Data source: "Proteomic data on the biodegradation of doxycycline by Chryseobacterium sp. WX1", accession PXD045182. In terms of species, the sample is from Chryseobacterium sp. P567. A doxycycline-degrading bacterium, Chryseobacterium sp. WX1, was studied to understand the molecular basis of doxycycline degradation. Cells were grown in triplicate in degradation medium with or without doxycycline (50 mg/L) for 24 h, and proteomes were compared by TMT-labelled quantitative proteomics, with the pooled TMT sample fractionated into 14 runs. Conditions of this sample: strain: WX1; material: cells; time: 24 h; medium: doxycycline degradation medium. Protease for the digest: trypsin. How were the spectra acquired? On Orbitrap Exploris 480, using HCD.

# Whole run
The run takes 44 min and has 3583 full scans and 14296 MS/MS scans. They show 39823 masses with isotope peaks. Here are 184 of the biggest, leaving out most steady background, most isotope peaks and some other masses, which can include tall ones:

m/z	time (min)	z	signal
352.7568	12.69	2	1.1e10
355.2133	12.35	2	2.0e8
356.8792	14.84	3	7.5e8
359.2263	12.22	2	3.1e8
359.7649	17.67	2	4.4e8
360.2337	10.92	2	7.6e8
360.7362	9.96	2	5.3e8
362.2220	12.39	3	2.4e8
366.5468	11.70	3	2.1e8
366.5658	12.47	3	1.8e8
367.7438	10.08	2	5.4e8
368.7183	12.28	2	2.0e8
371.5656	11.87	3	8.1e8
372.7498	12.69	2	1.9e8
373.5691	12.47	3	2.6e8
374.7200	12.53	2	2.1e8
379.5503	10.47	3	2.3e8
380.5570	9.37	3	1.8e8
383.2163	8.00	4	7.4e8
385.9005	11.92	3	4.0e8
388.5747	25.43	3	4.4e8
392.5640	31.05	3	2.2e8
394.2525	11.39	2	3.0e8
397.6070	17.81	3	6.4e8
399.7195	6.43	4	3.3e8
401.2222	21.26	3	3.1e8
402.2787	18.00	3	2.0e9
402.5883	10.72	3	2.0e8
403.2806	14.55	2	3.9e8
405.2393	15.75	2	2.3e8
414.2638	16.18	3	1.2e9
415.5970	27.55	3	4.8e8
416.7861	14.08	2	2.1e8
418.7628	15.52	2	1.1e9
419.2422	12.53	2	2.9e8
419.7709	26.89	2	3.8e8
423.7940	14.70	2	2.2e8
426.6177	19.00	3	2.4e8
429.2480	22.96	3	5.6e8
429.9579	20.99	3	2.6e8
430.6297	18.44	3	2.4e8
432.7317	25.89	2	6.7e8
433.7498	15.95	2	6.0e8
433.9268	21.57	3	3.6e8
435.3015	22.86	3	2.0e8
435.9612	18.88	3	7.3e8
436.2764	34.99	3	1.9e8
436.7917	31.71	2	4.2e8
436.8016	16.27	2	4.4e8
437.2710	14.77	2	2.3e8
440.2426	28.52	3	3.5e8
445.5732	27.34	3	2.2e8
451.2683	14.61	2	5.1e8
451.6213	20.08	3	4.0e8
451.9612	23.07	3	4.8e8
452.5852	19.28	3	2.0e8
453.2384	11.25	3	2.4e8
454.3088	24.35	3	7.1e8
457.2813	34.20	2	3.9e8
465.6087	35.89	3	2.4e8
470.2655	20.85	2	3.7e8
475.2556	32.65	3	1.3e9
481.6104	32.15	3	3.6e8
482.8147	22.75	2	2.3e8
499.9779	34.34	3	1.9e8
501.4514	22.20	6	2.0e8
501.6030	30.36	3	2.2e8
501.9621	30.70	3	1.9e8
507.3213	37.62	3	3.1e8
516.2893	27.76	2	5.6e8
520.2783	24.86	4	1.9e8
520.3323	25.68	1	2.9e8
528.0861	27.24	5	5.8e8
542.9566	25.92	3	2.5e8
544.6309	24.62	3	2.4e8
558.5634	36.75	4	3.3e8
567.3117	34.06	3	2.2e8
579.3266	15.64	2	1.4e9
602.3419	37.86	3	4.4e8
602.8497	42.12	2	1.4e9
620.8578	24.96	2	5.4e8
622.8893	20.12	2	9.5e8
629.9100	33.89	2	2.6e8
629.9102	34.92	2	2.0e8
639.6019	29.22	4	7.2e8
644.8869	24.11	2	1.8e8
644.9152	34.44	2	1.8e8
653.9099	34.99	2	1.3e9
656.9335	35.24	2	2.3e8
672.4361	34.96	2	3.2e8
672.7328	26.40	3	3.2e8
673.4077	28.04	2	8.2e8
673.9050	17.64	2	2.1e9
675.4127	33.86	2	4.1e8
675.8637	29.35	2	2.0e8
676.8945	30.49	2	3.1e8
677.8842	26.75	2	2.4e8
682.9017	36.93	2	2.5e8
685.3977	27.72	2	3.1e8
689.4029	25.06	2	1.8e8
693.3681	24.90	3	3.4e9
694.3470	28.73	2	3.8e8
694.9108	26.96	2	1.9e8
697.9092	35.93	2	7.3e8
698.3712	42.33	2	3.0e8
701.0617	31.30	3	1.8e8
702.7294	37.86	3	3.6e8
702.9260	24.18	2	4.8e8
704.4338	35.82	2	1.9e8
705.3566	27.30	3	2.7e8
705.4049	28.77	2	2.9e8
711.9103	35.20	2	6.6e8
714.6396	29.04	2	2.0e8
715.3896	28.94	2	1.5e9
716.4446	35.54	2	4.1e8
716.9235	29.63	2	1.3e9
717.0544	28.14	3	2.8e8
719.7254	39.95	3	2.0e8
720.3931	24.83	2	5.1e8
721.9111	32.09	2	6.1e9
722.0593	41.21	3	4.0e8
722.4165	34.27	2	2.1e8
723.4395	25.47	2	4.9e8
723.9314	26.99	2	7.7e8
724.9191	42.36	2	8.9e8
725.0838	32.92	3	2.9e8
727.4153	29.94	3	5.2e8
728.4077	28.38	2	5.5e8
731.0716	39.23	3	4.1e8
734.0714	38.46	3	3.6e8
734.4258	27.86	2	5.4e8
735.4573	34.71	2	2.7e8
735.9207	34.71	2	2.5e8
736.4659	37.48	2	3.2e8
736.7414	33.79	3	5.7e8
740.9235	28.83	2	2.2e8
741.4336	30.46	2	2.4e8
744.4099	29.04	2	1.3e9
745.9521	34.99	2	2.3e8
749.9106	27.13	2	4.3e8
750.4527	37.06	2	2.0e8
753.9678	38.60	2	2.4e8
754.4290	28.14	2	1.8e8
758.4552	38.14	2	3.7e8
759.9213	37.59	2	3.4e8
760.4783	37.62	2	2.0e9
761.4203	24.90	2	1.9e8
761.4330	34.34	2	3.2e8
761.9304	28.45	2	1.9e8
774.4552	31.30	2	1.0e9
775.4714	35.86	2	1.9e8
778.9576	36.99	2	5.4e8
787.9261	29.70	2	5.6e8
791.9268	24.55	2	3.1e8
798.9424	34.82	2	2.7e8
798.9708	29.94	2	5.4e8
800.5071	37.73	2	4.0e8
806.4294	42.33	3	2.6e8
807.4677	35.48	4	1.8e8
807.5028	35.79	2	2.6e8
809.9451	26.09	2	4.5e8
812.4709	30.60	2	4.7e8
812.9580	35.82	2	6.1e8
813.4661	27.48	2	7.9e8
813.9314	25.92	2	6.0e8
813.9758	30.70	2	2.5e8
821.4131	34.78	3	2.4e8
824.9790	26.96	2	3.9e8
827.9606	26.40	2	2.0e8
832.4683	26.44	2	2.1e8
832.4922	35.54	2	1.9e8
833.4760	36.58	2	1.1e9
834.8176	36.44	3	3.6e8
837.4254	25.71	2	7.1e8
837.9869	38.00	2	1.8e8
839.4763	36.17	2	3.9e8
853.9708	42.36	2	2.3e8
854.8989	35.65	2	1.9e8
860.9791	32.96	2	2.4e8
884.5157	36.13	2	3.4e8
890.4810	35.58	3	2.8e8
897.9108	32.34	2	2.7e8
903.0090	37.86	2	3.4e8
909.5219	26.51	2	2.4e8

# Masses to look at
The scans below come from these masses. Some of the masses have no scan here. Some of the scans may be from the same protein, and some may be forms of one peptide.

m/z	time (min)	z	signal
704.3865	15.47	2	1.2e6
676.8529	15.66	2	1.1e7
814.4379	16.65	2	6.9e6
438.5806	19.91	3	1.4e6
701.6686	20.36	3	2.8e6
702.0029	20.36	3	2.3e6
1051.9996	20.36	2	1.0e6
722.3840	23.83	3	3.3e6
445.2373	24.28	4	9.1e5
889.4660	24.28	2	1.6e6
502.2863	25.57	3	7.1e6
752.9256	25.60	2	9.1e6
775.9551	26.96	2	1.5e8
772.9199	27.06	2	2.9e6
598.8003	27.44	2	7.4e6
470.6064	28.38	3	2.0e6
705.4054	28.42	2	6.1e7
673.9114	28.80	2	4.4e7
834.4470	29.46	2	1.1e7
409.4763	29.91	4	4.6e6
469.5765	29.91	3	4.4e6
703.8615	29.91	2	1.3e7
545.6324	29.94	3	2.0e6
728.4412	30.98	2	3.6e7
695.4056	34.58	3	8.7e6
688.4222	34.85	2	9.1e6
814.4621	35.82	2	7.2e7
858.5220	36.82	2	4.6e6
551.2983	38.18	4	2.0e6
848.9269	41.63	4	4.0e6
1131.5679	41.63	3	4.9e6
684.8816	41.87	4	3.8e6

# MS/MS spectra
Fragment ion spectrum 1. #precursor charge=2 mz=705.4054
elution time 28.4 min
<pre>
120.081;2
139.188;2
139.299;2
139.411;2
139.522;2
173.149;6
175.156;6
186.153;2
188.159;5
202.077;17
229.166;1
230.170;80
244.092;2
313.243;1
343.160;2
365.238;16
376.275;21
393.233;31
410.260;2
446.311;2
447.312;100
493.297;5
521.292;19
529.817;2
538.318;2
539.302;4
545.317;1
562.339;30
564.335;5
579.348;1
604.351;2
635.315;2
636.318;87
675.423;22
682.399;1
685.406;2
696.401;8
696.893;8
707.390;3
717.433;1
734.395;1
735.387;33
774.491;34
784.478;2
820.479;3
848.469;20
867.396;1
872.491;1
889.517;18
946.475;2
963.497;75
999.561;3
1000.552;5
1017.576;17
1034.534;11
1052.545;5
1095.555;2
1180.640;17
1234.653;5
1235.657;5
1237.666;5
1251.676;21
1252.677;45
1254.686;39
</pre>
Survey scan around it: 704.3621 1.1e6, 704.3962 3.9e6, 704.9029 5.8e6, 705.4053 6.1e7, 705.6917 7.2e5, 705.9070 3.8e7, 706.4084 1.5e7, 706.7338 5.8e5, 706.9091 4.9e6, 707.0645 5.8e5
Matched peaks:
mz,ion
376.275,y1
447.312,y2
562.339,y3
675.423,y4
774.491,y5
889.517,y6
1017.576,y7
393.233,b1
521.292,b2
636.318,b3
735.387,b4
848.469,b5
963.497,b6
1034.534,b7
545.317,y3-NH3
872.491,y6-NH3
999.561,y7-H2O
1000.552,y7-NH3
946.475,b6-NH3
365.238,a1
493.297,a2
707.390,a4
820.479,a5
696.401,p-H2O^2+
696.893,p-NH3^2+
244.092,internal QD
343.160,internal QDV
230.170,whole tag
Interpretation: (tmt)-YQDVIDAK(tmt) (confidence 99%)
Protein: Nitrogen fixation protein FixH (EG352_13710, A0AAD0Z121, Chryseobacterium indologenes)

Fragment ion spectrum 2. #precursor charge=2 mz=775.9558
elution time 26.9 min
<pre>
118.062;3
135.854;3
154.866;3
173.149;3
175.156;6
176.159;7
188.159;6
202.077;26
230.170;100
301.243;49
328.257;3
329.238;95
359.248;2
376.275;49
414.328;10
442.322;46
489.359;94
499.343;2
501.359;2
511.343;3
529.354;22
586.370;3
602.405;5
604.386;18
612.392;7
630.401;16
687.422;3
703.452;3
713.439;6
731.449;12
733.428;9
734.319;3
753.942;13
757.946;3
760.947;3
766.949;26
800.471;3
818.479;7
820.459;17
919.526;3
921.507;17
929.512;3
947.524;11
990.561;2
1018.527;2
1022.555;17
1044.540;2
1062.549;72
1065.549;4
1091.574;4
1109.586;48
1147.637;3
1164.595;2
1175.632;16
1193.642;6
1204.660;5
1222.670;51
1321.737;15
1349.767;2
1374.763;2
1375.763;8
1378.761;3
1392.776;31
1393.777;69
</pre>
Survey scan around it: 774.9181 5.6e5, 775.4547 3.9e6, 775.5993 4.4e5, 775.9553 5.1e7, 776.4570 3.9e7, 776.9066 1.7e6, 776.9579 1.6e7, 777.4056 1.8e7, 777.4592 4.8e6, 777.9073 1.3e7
Matched peaks:
mz,ion
376.275,y1
489.359,y2
604.386,y3
733.428,y4
820.459,y5
921.507,y6
1022.555,y7
1109.586,y8
1222.670,y9
329.238,b1
442.322,b2
529.354,b3
630.401,b4
731.449,b5
818.479,b6
947.524,b7
1062.549,b8
1175.632,b9
359.248,y1-NH3
586.370,y3-H2O
1091.574,y8-H2O
1204.660,y9-H2O
511.343,b3-H2O
612.392,b4-H2O
713.439,b5-H2O
800.471,b6-H2O
929.512,b7-H2O
1044.540,b8-H2O
301.243,a1
414.328,a2
501.359,a3
602.405,a4
703.452,a5
919.526,a7
1147.637,a9
766.949,p-H2O^2+
230.170,whole tag
Interpretation: (tmt)-VISTTSEDIK(tmt) (confidence 99%)
Protein: Type VI secretion system transmembrane protein TssO (EU348_11670, A0A411DN75, Chryseobacterium indologenes)

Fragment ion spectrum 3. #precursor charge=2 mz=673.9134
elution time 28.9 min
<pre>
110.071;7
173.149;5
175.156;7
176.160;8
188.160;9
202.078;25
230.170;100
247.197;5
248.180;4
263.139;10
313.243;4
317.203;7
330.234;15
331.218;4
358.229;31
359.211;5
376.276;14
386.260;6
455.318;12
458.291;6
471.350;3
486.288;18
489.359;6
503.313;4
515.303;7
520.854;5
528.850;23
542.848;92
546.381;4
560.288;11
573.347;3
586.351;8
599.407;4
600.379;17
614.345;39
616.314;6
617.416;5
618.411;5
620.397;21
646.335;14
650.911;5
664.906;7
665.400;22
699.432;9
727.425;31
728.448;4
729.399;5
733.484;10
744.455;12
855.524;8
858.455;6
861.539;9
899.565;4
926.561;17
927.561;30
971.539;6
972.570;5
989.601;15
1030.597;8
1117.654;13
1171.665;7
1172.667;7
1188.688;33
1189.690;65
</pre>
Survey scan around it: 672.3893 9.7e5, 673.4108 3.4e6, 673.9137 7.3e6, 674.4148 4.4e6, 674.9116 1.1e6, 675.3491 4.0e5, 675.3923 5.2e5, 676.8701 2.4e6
Matched peaks:
mz,ion
376.276,y1
489.359,y2
546.381,y3
617.416,y4
359.211,b1
616.314,b4
729.399,b5
471.350,y2-H2O
599.407,y4-H2O
331.218,a1
230.170,whole tag
Interpretation: (tmt)-EAGEIAGLK(tmt) isolated at M+1 (confidence 80%); none of these (confidence 20%)
Protein: Chaperone protein DnaK (dnaK, A0A0N0ZVN3, Chryseobacterium indologenes), if the peptide is right

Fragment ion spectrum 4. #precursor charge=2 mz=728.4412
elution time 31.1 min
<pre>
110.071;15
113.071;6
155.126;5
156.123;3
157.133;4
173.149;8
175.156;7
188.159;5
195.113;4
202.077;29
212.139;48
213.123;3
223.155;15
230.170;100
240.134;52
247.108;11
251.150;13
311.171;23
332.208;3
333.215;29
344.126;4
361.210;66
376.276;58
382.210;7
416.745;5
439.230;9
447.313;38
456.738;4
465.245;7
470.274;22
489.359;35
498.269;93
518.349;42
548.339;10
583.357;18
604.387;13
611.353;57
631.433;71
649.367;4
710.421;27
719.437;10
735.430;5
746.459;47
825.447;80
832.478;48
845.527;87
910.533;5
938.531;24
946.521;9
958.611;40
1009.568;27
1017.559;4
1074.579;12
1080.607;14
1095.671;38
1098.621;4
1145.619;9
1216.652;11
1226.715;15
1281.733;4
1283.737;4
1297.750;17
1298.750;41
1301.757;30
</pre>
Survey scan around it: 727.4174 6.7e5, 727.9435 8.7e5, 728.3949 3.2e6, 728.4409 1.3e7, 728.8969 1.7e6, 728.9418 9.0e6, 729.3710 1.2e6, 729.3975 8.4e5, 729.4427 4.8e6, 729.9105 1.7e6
Matched peaks:
mz,ion
376.276,y1
447.313,y2
518.349,y3
631.433,y4
746.459,y5
845.527,y6
958.611,y7
1095.671,y8
548.339,y8^2+
361.210,b1
498.269,b2
611.353,b3
710.421,b4
825.447,b5
938.531,b6
1009.568,b7
1080.607,b8
333.215,a1
470.274,a2
583.357,a3
910.533,a6
719.437,p-H2O^2+
223.155,internal HI-CO
251.150,internal HI
465.245,internal HIVD
110.071,imm H
230.170,whole tag
Interpretation: (tmt)-MHIVDLAAK(tmt) (confidence 99%)
Protein: Peptidase T (pepT, A0A411DRV4, Chryseobacterium indologenes)

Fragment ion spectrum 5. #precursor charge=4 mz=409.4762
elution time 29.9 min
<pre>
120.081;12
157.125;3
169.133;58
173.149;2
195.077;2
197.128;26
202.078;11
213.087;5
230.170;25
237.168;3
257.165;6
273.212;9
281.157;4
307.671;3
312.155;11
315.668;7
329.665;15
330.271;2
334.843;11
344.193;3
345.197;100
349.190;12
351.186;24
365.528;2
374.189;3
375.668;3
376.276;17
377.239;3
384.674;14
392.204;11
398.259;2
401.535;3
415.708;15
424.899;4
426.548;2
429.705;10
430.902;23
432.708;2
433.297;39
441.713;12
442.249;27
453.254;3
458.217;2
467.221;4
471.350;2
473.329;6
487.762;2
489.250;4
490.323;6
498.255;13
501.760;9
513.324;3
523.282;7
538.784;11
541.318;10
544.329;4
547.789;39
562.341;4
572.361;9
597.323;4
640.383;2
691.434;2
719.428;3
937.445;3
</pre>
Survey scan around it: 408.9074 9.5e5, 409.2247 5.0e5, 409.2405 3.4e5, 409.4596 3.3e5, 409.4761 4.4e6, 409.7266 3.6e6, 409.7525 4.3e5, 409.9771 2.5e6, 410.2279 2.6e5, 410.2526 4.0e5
Matched peaks:
mz,ion
376.276,y1
433.297,y2
441.713,y6^2+
498.255,y7^2+
547.789,y8^2+
597.323,y9^2+
345.197,b1
442.249,b2
541.318,b3
640.383,b4
384.674,y5-NH3^2+
432.708,y6-H2O^2+
489.250,y7-H2O^2+
538.784,y8-H2O^2+
513.324,a3
169.133,internal PV-CO
197.128,internal PV
230.170,whole tag
Interpretation: (tmt)-DPVVIPNAEGK(tmt) with a calcium ion in place of two protons (+37.947 Da) (unlocalised) (confidence 90%)
Protein: Chaperone protein DnaK (dnaK, A0A0N0ZVN3, Chryseobacterium indologenes)

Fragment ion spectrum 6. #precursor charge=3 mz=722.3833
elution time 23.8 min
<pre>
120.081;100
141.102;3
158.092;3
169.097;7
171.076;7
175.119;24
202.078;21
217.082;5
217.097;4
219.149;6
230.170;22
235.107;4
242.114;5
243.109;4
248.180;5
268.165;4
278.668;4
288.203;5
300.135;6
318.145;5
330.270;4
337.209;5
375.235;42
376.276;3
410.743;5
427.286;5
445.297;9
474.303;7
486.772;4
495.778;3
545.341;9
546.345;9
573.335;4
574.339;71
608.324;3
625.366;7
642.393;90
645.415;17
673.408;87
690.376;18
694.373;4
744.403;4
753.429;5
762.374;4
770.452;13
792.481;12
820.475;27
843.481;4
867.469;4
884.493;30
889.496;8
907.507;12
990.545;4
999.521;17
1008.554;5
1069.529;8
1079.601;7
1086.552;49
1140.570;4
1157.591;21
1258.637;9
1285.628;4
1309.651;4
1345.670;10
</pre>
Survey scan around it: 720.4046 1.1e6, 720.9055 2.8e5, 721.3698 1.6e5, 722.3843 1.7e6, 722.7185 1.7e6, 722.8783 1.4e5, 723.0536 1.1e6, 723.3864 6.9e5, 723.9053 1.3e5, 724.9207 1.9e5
Matched peaks:
mz,ion
175.119,y1
288.203,y2
375.235,y3
474.303,y4
545.341,y5
642.393,y6
770.452,y7
884.493,y8
999.521,y9
1086.552,y10
1157.591,y11
1258.637,y12
1345.670,y13
445.297,b2
574.339,b3
673.408,b4
337.209,b4^2+
820.475,b5
410.743,b5^2+
907.507,b6
1008.554,b7
1079.601,b8
762.374,b12^2+
158.092,y1-NH3
625.366,y6-NH3
753.429,y7-NH3
867.469,y8-NH3
1069.529,y10-NH3
1140.570,y11-NH3
427.286,b2-H2O
278.668,b3-H2O^2+
889.496,b6-H2O
990.545,b7-H2O
495.778,b7-H2O^2+
330.270,a1
546.345,a3
645.415,a4
792.481,a5
141.102,internal PA-CO
169.097,internal PA
217.082,internal SE
217.097,internal FS-H2O
235.107,internal FS
243.109,internal NQ
268.165,internal PAV
120.081,imm F
230.170,whole tag
Interpretation: K(tmt)SEVFSTASDNQPAVSIR (confidence 95%)
Protein: Chaperone protein DnaK (dnaK, A0A0N0ZVN3, Chryseobacterium indologenes)

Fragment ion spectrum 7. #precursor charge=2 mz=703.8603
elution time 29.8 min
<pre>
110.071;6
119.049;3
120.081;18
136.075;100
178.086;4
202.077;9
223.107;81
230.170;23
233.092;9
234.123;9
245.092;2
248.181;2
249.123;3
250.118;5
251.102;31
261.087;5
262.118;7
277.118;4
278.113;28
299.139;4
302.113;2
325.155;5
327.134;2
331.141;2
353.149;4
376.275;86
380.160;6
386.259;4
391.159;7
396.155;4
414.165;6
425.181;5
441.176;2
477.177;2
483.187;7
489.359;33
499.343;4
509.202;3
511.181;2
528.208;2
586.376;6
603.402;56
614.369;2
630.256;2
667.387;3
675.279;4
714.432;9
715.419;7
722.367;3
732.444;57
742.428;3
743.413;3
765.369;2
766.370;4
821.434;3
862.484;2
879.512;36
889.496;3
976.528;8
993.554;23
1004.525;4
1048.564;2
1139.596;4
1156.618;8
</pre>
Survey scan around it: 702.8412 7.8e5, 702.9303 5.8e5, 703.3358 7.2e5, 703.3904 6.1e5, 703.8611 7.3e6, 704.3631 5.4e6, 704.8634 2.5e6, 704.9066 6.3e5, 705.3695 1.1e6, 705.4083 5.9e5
Matched peaks:
mz,ion
376.275,y1
489.359,y2
603.402,y3
732.444,y4
879.512,y5
993.554,y6
1156.618,y7
251.102,b2
414.165,b3
528.208,b4
675.279,b5
586.376,y3-NH3
714.432,y4-H2O
715.419,y4-NH3
862.484,y5-NH3
976.528,y6-NH3
1139.596,y7-NH3
233.092,b2-H2O
396.155,b3-H2O
511.181,b4-NH3
223.107,a2
234.123,internal NF-CO
249.123,internal FE-CO
250.118,internal YN-CO
262.118,internal NF
277.118,internal FE
278.113,internal YN
299.139,internal YY-CO
327.134,internal YY
391.159,internal NFE
425.181,internal YNF
441.176,internal YYN
120.081,imm F
136.075,imm Y
230.170,whole tag
Interpretation: SYYNFENIK(tmt) (confidence 99%)
Protein: 3-isopropylmalate dehydrogenase (leuB, A0A411DMT0, Chryseobacterium indologenes)

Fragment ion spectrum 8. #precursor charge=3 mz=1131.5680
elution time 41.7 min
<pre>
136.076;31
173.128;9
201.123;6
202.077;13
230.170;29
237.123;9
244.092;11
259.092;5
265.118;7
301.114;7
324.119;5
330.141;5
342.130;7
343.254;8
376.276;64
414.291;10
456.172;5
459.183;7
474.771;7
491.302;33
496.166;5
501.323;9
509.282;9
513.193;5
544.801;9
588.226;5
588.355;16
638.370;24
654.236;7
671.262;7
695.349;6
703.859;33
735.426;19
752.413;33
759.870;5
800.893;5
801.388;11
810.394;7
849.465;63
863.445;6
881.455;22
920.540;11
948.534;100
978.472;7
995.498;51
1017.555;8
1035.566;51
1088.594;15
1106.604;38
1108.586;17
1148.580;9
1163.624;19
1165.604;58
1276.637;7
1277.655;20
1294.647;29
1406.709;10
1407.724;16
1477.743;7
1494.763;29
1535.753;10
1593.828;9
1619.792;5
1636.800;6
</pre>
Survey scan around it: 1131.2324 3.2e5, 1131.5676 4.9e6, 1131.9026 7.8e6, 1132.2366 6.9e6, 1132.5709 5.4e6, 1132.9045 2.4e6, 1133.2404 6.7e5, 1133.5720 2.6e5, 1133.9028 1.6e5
Matched peaks:
mz,ion
376.276,y1
491.302,y2
638.370,y3
752.413,y4
881.455,y5
995.498,y6
1108.586,y7
1165.604,y8
1294.647,y9
1407.724,y10
1494.763,y11
1593.828,y12
343.254,b1
414.291,b2
501.323,b3
588.355,b4
735.426,b5
849.465,b6
948.534,b7
1035.566,b8
1106.604,b9
1163.624,b10
1406.709,b12
1535.753,b13
1636.800,b14
863.445,y5-H2O
978.472,y6-NH3
1148.580,y8-NH3
1276.637,y9-H2O
1477.743,y11-NH3
1017.555,b8-H2O
1088.594,b9-H2O
920.540,a7
173.128,internal SL-CO
201.123,internal SL
237.123,internal TY-CO
244.092,internal NE
259.092,internal EE
265.118,internal TY
301.114,internal GNE
330.141,internal SAGN
136.076,imm Y
230.170,whole tag
Interpretation: (tmt)-LASSFNVSAGNEETYVSLEGLNENFDK(tmt) (confidence 99%)
Protein: Insulinase family protein (EU348_21315, A0A411DTD9, Chryseobacterium indologenes)

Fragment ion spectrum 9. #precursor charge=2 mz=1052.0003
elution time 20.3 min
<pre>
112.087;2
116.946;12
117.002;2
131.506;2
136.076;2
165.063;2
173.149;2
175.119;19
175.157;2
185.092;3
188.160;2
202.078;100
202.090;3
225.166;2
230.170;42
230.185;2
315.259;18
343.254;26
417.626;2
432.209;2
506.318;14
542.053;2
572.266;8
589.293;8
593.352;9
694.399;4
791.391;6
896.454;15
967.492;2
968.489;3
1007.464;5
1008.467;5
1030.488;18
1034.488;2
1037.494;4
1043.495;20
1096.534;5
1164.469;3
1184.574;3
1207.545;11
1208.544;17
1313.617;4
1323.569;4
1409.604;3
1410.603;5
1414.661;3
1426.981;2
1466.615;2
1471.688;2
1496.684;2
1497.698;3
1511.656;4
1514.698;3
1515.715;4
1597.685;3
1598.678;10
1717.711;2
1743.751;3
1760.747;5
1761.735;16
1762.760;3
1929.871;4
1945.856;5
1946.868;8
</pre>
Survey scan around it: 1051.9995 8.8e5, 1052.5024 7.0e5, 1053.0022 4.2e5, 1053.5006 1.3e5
Matched peaks:
mz,ion
175.119,y1
589.293,y5
791.391,y7
1007.464,y9
1207.545,y11
1409.604,y13
1597.685,y15
1760.747,y16
343.254,b1
506.318,b2
593.352,b3
694.399,b4
896.454,b6
967.492,b7
1096.534,b8
1514.698,b12
572.266,y5-NH3
1496.684,b12-H2O
315.259,a1
1043.495,p-NH3^2+
112.087,imm R-NH3
136.076,imm Y
230.170,whole tag
1008.467,y9 isotope
1208.544,y11 isotope
1410.603,y13 isotope
1497.698,b12-H2O isotope
Interpretation: (tmt)-IYSTSDAESETTPSTER (confidence 99%)
Protein: Peptidase T (pepT, A0A411DRV4, Chryseobacterium indologenes)

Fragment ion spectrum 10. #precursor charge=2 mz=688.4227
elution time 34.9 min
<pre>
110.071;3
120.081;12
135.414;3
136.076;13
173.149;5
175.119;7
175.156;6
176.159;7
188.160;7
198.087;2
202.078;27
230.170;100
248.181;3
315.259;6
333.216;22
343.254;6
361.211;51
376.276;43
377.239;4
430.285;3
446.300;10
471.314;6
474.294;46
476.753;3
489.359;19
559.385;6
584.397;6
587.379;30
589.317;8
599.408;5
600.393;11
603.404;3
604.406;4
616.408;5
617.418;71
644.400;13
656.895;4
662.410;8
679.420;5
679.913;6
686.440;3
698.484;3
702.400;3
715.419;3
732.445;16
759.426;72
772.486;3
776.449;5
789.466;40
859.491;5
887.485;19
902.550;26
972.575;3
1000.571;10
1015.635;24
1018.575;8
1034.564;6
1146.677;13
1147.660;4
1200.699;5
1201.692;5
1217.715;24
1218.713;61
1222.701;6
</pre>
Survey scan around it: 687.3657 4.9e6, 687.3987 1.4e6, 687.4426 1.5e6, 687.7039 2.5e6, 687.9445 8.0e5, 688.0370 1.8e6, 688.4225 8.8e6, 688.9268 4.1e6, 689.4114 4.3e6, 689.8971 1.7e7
Matched peaks:
mz,ion
376.276,y1
489.359,y2
617.418,y3
732.445,y4
789.466,y5
902.550,y6
1015.635,y7
361.211,b1
474.294,b2
587.379,b3
644.400,b4
759.426,b5
887.485,b6
1000.571,b7
599.408,y3-H2O
600.393,y3-NH3
715.419,y4-NH3
333.216,a1
446.300,a2
559.385,a3
616.408,a4
859.491,a6
972.575,a7
679.420,p-H2O^2+
679.913,p-NH3^2+
230.170,whole tag
Interpretation: (tmt)-MLLGN(deam)QLK(tmt) (confidence 99%)
Protein: Thioredoxin (EU348_10945, A0A411DMS5, Chryseobacterium indologenes)

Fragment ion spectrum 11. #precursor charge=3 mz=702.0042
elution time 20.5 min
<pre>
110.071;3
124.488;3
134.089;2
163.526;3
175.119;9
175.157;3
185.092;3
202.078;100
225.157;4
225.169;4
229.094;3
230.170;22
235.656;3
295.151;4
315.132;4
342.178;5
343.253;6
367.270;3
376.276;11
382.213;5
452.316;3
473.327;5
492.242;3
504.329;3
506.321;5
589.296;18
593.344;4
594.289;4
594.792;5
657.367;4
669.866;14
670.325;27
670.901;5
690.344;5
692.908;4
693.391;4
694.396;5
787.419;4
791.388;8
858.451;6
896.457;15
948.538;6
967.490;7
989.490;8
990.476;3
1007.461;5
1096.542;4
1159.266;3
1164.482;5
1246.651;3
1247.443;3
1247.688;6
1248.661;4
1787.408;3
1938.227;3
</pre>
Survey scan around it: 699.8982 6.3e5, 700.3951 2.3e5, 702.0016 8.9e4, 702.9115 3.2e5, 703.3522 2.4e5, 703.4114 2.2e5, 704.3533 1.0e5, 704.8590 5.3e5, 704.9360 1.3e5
Matched peaks:
mz,ion
175.119,y1
492.242,y4
589.296,y5
295.151,y5^2+
690.344,y6
791.388,y7
1007.461,y9
343.253,b1
506.321,b2
593.344,b3
694.396,b4
896.457,b6
967.490,b7
1096.542,b8
230.170,whole tag
Interpretation: (tmt)-IYSTSDAESETTPSTER isolated at M+1 (confidence 99%)
Protein: Peptidase T (pepT, A0A411DRV4, Chryseobacterium indologenes)

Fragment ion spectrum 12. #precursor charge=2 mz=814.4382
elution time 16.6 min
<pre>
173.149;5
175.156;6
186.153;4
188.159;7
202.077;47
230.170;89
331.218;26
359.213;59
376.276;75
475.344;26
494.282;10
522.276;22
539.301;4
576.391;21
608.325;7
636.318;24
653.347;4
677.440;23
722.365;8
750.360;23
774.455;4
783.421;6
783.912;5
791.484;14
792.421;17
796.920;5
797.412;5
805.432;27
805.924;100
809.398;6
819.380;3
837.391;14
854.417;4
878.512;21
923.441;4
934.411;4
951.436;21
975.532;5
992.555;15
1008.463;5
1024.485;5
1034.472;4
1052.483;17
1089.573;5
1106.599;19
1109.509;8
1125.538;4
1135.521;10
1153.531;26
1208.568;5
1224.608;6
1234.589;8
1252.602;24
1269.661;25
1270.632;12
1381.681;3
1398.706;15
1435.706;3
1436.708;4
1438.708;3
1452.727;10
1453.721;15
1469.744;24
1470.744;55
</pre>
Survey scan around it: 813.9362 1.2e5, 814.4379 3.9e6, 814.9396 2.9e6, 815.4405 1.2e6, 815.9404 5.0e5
Matched peaks:
mz,ion
376.276,y1
475.344,y2
576.391,y3
677.440,y4
791.484,y5
878.512,y6
992.555,y7
1106.599,y8
1269.661,y9
359.213,b1
522.276,b2
636.318,b3
750.360,b4
837.391,b5
951.436,b6
1052.483,b7
1153.531,b8
1252.602,b9
774.455,y5-NH3
975.532,y7-NH3
1089.573,y8-NH3
819.380,b5-H2O
934.411,b6-NH3
1034.472,b7-H2O
1135.521,b8-H2O
1234.589,b9-H2O
331.218,a1
494.282,a2
608.325,a3
722.365,a4
809.398,a5
923.441,a6
1024.485,a7
1125.538,a8
1224.608,a9
805.432,p-H2O^2+
805.924,p-NH3^2+
230.170,whole tag
Interpretation: (tmt)-EYNNSNTTVK(tmt) (confidence 99%)
Protein: Nitrogen fixation protein FixH (EG352_13710, A0AAD0Z121, Chryseobacterium indologenes)

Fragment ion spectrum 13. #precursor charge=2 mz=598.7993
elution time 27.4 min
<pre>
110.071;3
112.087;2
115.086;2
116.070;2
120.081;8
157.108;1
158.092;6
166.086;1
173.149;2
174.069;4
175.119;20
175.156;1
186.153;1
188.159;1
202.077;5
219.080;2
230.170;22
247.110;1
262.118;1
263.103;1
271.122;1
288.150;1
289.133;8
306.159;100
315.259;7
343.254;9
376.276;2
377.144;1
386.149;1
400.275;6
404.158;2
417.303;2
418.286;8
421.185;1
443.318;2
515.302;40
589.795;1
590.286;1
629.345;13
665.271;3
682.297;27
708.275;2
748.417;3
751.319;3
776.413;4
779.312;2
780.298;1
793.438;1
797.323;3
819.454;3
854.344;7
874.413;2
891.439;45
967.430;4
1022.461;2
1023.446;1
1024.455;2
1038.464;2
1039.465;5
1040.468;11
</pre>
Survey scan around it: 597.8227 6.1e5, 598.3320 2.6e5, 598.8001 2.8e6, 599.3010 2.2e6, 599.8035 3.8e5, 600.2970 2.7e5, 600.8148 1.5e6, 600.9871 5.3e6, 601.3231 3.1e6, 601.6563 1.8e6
Matched peaks:
mz,ion
175.119,y1
306.159,y2
421.185,y3
682.297,y5
797.323,y6
854.344,y7
343.254,b1
400.275,b2
515.302,b3
629.345,b4
776.413,b5
891.439,b6
157.108,y1-H2O
158.092,y1-NH3
288.150,y2-H2O
289.133,y2-NH3
404.158,y3-NH3
665.271,y5-NH3
779.312,y6-H2O
780.298,y6-NH3
874.413,b6-NH3
315.259,a1
748.417,a5
589.795,p-H2O^2+
590.286,p-NH3^2+
262.118,internal NF
263.103,internal FD
377.144,internal N(deam)NF
112.087,imm R-NH3
120.081,imm F
230.170,whole tag
Interpretation: (tmt)-LGN(deam)NFDMR (confidence 99%)
Protein: Insulinase family protein (EU348_21315, A0A411DTD9, Chryseobacterium indologenes)

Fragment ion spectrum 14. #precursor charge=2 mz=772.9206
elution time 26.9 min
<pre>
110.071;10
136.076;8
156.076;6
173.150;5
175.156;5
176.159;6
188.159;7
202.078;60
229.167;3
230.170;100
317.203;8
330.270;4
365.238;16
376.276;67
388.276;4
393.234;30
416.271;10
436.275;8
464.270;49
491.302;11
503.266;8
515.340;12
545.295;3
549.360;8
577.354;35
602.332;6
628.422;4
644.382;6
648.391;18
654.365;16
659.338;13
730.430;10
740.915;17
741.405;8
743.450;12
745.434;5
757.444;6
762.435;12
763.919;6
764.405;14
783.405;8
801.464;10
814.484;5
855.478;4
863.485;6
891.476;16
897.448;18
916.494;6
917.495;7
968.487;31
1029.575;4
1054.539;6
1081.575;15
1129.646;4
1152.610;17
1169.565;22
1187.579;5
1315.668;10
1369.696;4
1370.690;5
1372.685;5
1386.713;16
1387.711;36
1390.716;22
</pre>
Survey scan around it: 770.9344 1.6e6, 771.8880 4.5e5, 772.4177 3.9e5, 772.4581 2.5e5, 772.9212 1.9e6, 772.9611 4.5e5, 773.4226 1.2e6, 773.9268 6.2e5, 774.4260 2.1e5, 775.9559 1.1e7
Matched peaks:
mz,ion
376.276,y1
491.302,y2
654.365,y3
783.405,y4
897.448,y5
968.487,y6
1081.575,y7
1152.610,y8
393.234,b1
464.270,b2
577.354,b3
648.391,b4
762.435,b5
891.476,b6
1054.539,b7
1169.565,b8
365.238,a1
436.275,a2
549.360,a3
863.485,a6
763.919,p-H2O^2+
764.405,p-NH3^2+
136.076,imm Y
230.170,whole tag
Interpretation: (tmt)-YAIANEYDK(tmt) (confidence 99%)
Protein: a variant or close relative of Insulinase family protein (EU348_21315, A0A411DTD9, Chryseobacterium indologenes)

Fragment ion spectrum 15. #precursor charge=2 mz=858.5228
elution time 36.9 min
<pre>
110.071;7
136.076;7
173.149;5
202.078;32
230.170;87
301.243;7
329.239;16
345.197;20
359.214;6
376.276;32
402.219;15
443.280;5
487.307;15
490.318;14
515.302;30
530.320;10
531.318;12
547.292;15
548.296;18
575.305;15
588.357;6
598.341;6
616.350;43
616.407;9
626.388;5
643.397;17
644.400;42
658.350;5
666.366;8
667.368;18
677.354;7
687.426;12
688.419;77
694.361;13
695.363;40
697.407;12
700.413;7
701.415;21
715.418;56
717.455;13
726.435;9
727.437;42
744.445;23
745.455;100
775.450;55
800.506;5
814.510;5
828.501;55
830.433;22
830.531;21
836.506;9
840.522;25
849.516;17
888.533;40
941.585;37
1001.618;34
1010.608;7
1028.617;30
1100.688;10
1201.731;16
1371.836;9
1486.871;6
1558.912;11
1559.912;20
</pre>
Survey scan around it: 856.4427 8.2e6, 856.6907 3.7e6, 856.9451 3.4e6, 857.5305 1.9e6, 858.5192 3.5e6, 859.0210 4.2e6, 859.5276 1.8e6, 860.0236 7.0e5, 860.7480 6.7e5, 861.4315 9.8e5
Matched peaks:
mz,ion
376.276,y1
490.318,y2
688.419,y4
775.450,y5
888.533,y6
1001.618,y7
1100.688,y8
1201.731,y9
1371.836,y11
345.197,b1
402.219,b2
515.302,b3
616.350,b4
715.418,b5
828.501,b6
941.585,b7
1028.617,b8
598.341,b4-H2O
697.407,b5-H2O
1010.608,b8-H2O
487.307,a3
588.357,a4
687.426,a5
800.506,a6
849.516,p-H2O^2+
230.170,whole tag
Interpretation: (tmt)-N(deam)GLTVILSPTNK(tmt) (confidence 99%)
Protein: Insulinase family protein (EU348_21315, A0A411DTD9, Chryseobacterium indologenes)

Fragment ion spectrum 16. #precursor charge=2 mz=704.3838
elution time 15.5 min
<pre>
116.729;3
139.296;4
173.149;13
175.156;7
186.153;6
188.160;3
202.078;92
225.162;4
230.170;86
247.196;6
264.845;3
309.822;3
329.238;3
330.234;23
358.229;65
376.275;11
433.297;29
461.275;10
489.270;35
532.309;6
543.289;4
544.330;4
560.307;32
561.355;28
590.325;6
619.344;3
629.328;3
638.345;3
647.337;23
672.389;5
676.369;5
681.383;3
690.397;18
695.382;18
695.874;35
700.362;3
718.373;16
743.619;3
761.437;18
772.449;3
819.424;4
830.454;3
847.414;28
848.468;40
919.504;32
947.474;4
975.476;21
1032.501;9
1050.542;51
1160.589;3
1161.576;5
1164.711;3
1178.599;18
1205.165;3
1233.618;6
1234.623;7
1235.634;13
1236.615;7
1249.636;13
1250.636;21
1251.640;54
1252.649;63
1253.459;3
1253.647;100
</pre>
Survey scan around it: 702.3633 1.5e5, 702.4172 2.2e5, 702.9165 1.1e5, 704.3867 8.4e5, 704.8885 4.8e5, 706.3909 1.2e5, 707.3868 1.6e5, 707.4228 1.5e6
Matched peaks:
mz,ion
376.275,y1
433.297,y2
561.355,y3
690.397,y4
761.437,y5
848.468,y6
919.504,y7
1050.542,y8
358.229,b1
489.270,b2
560.307,b3
647.337,b4
718.373,b5
847.414,b6
975.476,b7
1032.501,b8
544.330,y3-NH3
672.389,y4-H2O
830.454,y6-H2O
629.328,b4-H2O
700.362,b5-H2O
330.234,a1
461.275,a2
532.309,a3
619.344,a4
819.424,a6
695.382,p-H2O^2+
695.874,p-NH3^2+
230.170,whole tag
Interpretation: (tmt)-QMASAEQGK(tmt) (confidence 99%)
Protein: Tetratricopeptide repeat protein (EU348_12335, A0A411DNQ3, Chryseobacterium indologenes)

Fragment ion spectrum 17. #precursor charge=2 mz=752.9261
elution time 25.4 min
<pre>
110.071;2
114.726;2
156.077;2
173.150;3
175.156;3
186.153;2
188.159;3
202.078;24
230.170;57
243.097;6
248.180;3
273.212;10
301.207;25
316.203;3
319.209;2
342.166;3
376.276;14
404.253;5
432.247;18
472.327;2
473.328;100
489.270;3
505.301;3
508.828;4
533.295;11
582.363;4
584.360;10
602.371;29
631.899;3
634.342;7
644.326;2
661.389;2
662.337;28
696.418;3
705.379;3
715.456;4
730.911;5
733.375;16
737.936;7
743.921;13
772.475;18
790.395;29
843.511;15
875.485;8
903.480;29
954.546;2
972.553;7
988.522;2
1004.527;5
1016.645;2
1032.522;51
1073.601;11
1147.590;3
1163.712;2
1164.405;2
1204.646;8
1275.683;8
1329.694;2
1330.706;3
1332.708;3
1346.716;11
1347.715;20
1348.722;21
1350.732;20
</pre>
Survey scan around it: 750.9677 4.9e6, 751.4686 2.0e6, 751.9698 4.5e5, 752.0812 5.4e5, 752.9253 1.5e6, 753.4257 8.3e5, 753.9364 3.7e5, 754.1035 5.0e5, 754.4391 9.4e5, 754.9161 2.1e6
Matched peaks:
mz,ion
376.276,y1
473.328,y2
602.371,y3
715.456,y4
772.475,y5
843.511,y6
972.553,y7
1073.601,y8
1204.646,y9
301.207,b1
432.247,b2
533.295,b3
662.337,b4
733.375,b5
790.395,b6
903.480,b7
1032.522,b8
584.360,y3-H2O
954.546,y7-H2O
644.326,b4-H2O
273.212,a1
404.253,a2
505.301,a3
634.342,a4
705.379,a5
875.485,a7
1004.527,a8
743.921,p-H2O^2+
230.170,whole tag
Interpretation: (tmt)-AMTEAGIEPK(tmt) (confidence 99%)
Protein: Peptidase T (pepT, A0A411DRV4, Chryseobacterium indologenes)

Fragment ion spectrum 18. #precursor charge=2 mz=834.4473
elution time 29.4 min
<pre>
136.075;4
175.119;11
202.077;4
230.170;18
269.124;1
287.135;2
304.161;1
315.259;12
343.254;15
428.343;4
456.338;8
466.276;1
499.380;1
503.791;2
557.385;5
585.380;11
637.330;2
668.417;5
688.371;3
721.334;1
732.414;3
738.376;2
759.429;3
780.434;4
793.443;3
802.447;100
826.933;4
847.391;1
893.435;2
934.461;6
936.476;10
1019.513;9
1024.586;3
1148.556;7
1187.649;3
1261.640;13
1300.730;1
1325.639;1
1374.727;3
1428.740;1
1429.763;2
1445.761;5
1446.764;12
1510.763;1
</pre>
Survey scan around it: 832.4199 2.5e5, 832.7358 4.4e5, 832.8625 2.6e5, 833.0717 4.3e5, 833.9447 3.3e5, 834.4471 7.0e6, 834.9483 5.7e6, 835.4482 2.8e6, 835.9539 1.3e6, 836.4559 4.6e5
Matched peaks:
mz,ion
175.119,y1
304.161,y2
637.330,y5
738.376,y6
936.476,y8
1325.639,y11
343.254,b1
456.338,b2
585.380,b3
732.414,b4
287.135,y2-NH3
1019.513,y9-CH4SO
1148.556,y10-CH4SO
1261.640,y11-CH4SO
668.417,b4-CH4SO
1024.586,b8-CH4SO
1187.649,b9-CH4SO
1300.730,b10-CH4SO
315.259,a1
428.343,a2
557.385,a3
802.447,p-CH4SO^2+
136.075,imm Y
230.170,whole tag
Interpretation: (tmt)-IIEM(ox)PTTGYIER (confidence 99%)
Protein: Thioredoxin (EU348_10945, A0A411DMS5, Chryseobacterium indologenes)

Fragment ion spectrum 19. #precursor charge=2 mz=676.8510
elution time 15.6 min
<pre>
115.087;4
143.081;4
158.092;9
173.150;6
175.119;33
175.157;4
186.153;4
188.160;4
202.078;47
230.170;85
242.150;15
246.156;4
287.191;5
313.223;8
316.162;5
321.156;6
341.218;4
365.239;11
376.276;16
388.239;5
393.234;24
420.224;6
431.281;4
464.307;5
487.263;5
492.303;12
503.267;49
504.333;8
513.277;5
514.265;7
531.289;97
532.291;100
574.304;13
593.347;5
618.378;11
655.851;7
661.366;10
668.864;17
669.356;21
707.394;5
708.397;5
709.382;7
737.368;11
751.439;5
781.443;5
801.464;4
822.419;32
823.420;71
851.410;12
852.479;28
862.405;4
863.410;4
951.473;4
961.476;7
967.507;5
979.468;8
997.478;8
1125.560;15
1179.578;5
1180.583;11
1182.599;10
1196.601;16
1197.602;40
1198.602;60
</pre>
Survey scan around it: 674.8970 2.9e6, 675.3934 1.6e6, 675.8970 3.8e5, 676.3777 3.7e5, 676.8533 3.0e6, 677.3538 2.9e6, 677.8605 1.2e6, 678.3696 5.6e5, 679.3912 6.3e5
Matched peaks:
mz,ion
175.119,y1
246.156,y2
531.289,y5
393.234,b1
492.303,b2
593.347,b3
707.394,b4
822.419,b5
158.092,y1-NH3
316.162,y3-NH3
513.277,y5-H2O
514.265,y5-NH3
365.239,a1
464.307,a2
230.170,whole tag
Interpretation: (tmt)-YVTNDPTSAR (confidence 99%)
Protein: Insulinase family protein (EU348_21315, A0A411DTD9, Chryseobacterium indologenes)

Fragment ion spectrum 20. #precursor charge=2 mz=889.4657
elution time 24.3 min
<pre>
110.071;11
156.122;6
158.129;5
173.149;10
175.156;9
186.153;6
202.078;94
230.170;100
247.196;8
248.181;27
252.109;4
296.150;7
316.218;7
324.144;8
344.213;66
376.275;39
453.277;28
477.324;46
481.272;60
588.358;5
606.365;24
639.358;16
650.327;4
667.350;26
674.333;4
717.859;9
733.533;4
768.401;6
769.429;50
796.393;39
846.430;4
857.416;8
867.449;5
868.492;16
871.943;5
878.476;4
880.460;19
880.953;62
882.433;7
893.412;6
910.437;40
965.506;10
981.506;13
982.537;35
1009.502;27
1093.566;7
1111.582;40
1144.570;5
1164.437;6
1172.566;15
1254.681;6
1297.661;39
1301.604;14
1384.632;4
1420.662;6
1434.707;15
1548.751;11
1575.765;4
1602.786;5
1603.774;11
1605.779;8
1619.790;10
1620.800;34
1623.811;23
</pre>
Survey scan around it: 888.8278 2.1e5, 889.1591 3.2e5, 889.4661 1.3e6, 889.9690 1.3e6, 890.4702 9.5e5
Matched peaks:
mz,ion
376.275,y1
477.324,y2
606.365,y3
769.429,y4
868.492,y5
982.537,y6
1111.582,y7
1297.661,y8
1434.707,y9
717.859,y9^2+
344.213,b1
481.272,b2
667.350,b3
796.393,b4
910.437,b5
1009.502,b6
1172.566,b7
1301.604,b8
588.358,y3-H2O
965.506,y6-NH3
1093.566,y7-H2O
650.327,b3-NH3
893.412,b5-NH3
316.218,a1
453.277,a2
639.358,a3
768.401,a4
981.506,a6
1144.570,a7
880.460,p-H2O^2+
880.953,p-NH3^2+
296.150,internal HW-CO
324.144,internal HW
110.071,imm H
230.170,whole tag
Interpretation: (tmt)-NHWENVYETK(tmt) (confidence 99%)
Protein: Class I SAM-dependent methyltransferase (EU348_01345, A0A411DHP9, Chryseobacterium indologenes)

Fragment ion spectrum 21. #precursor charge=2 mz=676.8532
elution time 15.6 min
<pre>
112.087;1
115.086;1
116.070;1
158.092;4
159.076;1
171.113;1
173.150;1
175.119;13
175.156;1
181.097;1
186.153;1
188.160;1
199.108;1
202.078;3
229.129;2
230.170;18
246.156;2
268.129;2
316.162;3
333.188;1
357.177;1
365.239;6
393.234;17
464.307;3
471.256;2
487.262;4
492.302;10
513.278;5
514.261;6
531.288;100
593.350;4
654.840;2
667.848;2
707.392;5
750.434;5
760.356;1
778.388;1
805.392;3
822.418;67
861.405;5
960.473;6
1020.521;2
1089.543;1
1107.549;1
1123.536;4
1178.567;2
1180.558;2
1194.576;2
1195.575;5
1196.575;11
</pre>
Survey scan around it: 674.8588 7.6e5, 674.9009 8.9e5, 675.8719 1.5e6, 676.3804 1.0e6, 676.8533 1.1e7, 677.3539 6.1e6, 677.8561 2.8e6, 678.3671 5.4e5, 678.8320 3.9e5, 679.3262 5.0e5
Same precursor as scan 19 and at about the same time. The peaks in common include scan 19's b1, b2, b3, b4, b5, y1, y2 and y5.
Matched peaks:
mz,ion
175.119,y1
246.156,y2
333.188,y3
531.288,y5
760.356,y7
861.405,y8
960.473,y9
393.234,b1
492.302,b2
593.350,b3
707.392,b4
822.418,b5
1020.521,b7
1107.549,b8
158.092,y1-NH3
229.129,y2-NH3
316.162,y3-NH3
513.278,y5-H2O
514.261,y5-NH3
805.392,b5-NH3
1089.543,b8-H2O
365.239,a1
464.307,a2
667.848,p-H2O^2+
159.076,internal SA
171.113,internal PT-CO
181.097,internal PT-H2O
199.108,internal PT
357.177,internal PTSA
112.087,imm R-NH3
230.170,whole tag
Interpretation: (tmt)-YVTNDPTSAR (confidence 99%)
Protein: Insulinase family protein (EU348_21315, A0A411DTD9, Chryseobacterium indologenes)

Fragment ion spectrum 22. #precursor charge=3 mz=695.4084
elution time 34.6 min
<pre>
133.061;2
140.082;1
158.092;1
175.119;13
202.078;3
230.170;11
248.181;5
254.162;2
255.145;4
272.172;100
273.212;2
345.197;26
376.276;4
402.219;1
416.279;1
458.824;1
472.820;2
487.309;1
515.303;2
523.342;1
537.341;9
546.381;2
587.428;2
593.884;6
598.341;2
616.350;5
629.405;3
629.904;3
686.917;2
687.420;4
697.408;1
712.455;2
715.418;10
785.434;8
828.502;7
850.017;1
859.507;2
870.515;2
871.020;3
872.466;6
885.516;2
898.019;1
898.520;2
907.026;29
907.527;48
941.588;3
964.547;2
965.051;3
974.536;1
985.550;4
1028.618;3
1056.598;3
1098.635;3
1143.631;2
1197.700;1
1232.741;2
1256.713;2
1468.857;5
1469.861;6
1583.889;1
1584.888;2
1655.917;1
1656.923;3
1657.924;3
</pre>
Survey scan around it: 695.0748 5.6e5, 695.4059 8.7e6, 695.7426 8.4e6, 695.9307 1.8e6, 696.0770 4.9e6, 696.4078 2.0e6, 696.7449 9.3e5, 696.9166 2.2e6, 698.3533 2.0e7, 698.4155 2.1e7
Relative to scan 15, the neutral mass is about 368.17 Da heavier. The peaks in common include scan 15's b1, b2, b3, b4, b5, b6, b7 and b8. Moved by the same mass: that scan's y4 to 1056.598 (y7 here), y5 to 1143.631 (y8 here), y6 to 1256.713 (y9 here), y8 to 1468.857 (y11 here).
Matched peaks:
mz,ion
175.119,y1
272.172,y2
1056.598,y7
1143.631,y8
1256.713,y9
1468.857,y11
870.515,y14^2+
345.197,b1
402.219,b2
515.303,b3
616.350,b4
715.418,b5
828.502,b6
941.588,b7
1028.618,b8
907.026,b13^2+
158.092,y1-NH3
254.162,y2-H2O
255.145,y2-NH3
598.341,b4-H2O
697.408,b5-H2O
898.019,b13-H2O^2+
898.520,b13-NH3^2+
487.309,a3
687.420,a5
785.434,internal PTNK(tmt)D
230.170,whole tag
871.020,y14^2+ isotope
907.527,b13^2+ isotope
1469.861,y11 isotope
Interpretation: (tmt)-N(deam)GLTVILSPTNK(tmt)DPR (confidence 99%)
Protein: Insulinase family protein (EU348_21315, A0A411DTD9, Chryseobacterium indologenes)

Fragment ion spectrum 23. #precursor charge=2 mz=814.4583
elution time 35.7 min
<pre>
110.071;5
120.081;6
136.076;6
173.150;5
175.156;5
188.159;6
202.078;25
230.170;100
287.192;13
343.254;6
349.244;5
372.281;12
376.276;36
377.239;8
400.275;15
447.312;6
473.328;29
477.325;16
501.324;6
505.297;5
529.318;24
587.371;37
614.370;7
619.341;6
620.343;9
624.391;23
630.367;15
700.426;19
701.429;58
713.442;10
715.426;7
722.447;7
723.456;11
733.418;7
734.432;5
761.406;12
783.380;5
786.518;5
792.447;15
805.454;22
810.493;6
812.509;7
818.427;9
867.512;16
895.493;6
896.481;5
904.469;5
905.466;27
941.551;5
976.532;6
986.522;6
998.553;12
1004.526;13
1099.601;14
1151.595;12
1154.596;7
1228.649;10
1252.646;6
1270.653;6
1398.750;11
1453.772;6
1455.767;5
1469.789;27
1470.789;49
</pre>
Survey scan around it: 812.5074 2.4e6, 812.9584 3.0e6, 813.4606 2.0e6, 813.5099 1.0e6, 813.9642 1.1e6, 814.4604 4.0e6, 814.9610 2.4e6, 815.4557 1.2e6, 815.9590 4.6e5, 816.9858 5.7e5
Matched peaks:
mz,ion
376.276,y1
477.325,y2
624.391,y3
723.456,y4
810.493,y5
867.512,y6
998.553,y7
1099.601,y8
1228.649,y9
287.192,b1
400.275,b2
529.318,b3
630.367,b4
761.406,b5
818.427,b6
905.466,b7
1004.526,b8
1151.595,b9
1252.646,b10
986.522,b8-H2O
372.281,a2
501.324,a3
976.532,a8
805.454,p-H2O^2+
120.081,imm F
230.170,whole tag
Interpretation: (tmt)-GIETMGSVFTK(tmt) (confidence 99%)
Protein: Chaperone protein DnaK (dnaK, A0A0N0ZVN3, Chryseobacterium indologenes)

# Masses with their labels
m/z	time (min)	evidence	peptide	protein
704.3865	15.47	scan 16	(tmt)-QMASAEQGK(tmt)	Tetratricopeptide repeat protein (A0A411DNQ3)
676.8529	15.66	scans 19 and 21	(tmt)-YVTNDPTSAR	Insulinase family protein (A0A411DTD9)
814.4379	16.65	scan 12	(tmt)-EYNNSNTTVK(tmt)	Nitrogen fixation protein FixH (A0AAD0Z121)
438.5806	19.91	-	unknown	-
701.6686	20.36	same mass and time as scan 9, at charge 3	(tmt)-IYSTSDAESETTPSTER	pepT
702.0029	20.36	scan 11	(tmt)-IYSTSDAESETTPSTER isolated at M+1	pepT
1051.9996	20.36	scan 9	(tmt)-IYSTSDAESETTPSTER	pepT
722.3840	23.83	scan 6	K(tmt)SEVFSTASDNQPAVSIR	dnaK
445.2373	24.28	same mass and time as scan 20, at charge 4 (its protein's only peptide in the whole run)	(tmt)-NHWENVYETK(tmt)	Class I SAM-dependent methyltransferase (A0A411DHP9) (rests on one peptide)
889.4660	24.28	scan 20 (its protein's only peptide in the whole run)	(tmt)-NHWENVYETK(tmt)	Class I SAM-dependent methyltransferase (A0A411DHP9) (rests on one peptide)
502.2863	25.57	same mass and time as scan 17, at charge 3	(tmt)-AMTEAGIEPK(tmt)	pepT
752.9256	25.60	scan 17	(tmt)-AMTEAGIEPK(tmt)	pepT
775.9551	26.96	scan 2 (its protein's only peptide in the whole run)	(tmt)-VISTTSEDIK(tmt)	Type VI secretion system transmembrane protein TssO (A0A411DN75) (rests on one peptide)
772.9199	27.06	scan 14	(tmt)-YAIANEYDK(tmt)	a variant or close relative of Insulinase family protein (A0A411DTD9)
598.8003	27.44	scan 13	(tmt)-LGN(deam)NFDMR	Insulinase family protein (A0A411DTD9)
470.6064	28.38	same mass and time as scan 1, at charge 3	(tmt)-YQDVIDAK(tmt)	Nitrogen fixation protein FixH (A0AAD0Z121)
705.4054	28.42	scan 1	(tmt)-YQDVIDAK(tmt)	Nitrogen fixation protein FixH (A0AAD0Z121)
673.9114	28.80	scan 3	(tmt)-EAGEIAGLK(tmt) isolated at M+1 (uncertain)	dnaK, if the peptide is right
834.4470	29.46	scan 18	(tmt)-IIEM(ox)PTTGYIER	Thioredoxin (A0A411DMS5)
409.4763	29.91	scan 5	(tmt)-DPVVIPNAEGK(tmt) and a calcium ion in place of two protons (+37.947 Da), position not fixed by the fragments	dnaK
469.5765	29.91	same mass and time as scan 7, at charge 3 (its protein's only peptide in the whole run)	SYYNFENIK(tmt)	leuB (rests on one peptide)
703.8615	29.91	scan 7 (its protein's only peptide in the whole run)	SYYNFENIK(tmt)	leuB (rests on one peptide)
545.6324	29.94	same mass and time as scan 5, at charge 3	(tmt)-DPVVIPNAEGK(tmt), carrying a calcium ion in place of two protons (+37.947 Da) at an undetermined site	dnaK
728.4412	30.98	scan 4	(tmt)-MHIVDLAAK(tmt)	pepT
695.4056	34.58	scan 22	(tmt)-N(deam)GLTVILSPTNK(tmt)DPR	Insulinase family protein (A0A411DTD9)
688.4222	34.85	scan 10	(tmt)-MLLGN(deam)QLK(tmt)	Thioredoxin (A0A411DMS5)
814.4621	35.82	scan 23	(tmt)-GIETMGSVFTK(tmt)	dnaK
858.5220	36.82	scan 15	(tmt)-N(deam)GLTVILSPTNK(tmt)	Insulinase family protein (A0A411DTD9)
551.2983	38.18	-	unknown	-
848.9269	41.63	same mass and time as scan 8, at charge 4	(tmt)-LASSFNVSAGNEETYVSLEGLNENFDK(tmt)	Insulinase family protein (A0A411DTD9)
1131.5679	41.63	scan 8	(tmt)-LASSFNVSAGNEETYVSLEGLNENFDK(tmt)	Insulinase family protein (A0A411DTD9)
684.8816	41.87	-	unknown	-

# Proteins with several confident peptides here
- Scans 1 and 12: 2 peptides of Nitrogen fixation protein FixH (EG352_13710, A0AAD0Z121, Chryseobacterium indologenes). These scans cover residues 49-56 and 82-91 of its 150 residues.
- Scans 4, 9, 11 and 17: 3 peptides of Peptidase T (pepT, A0A411DRV4, Chryseobacterium indologenes). These scans cover residues 24-40 and 342-360 of its 415 residues.
- Scans 5, 6 and 23: 3 peptides of Chaperone protein DnaK (dnaK, A0A0N0ZVN3, Chryseobacterium indologenes). These scans cover residues 23-33, 394-404 and 416-433 of its 633 residues. Scan 3 may belong here too.
- Scans 8, 13, 14, 15, 19, 21 and 22: 6 peptides of Insulinase family protein (EU348_21315, A0A411DTD9, Chryseobacterium indologenes) or of its close relatives.
- Scans 10 and 18: 2 peptides of Thioredoxin (EU348_10945, A0A411DMS5, Chryseobacterium indologenes). These scans cover residues 40-47 and 157-168 of its 187 residues.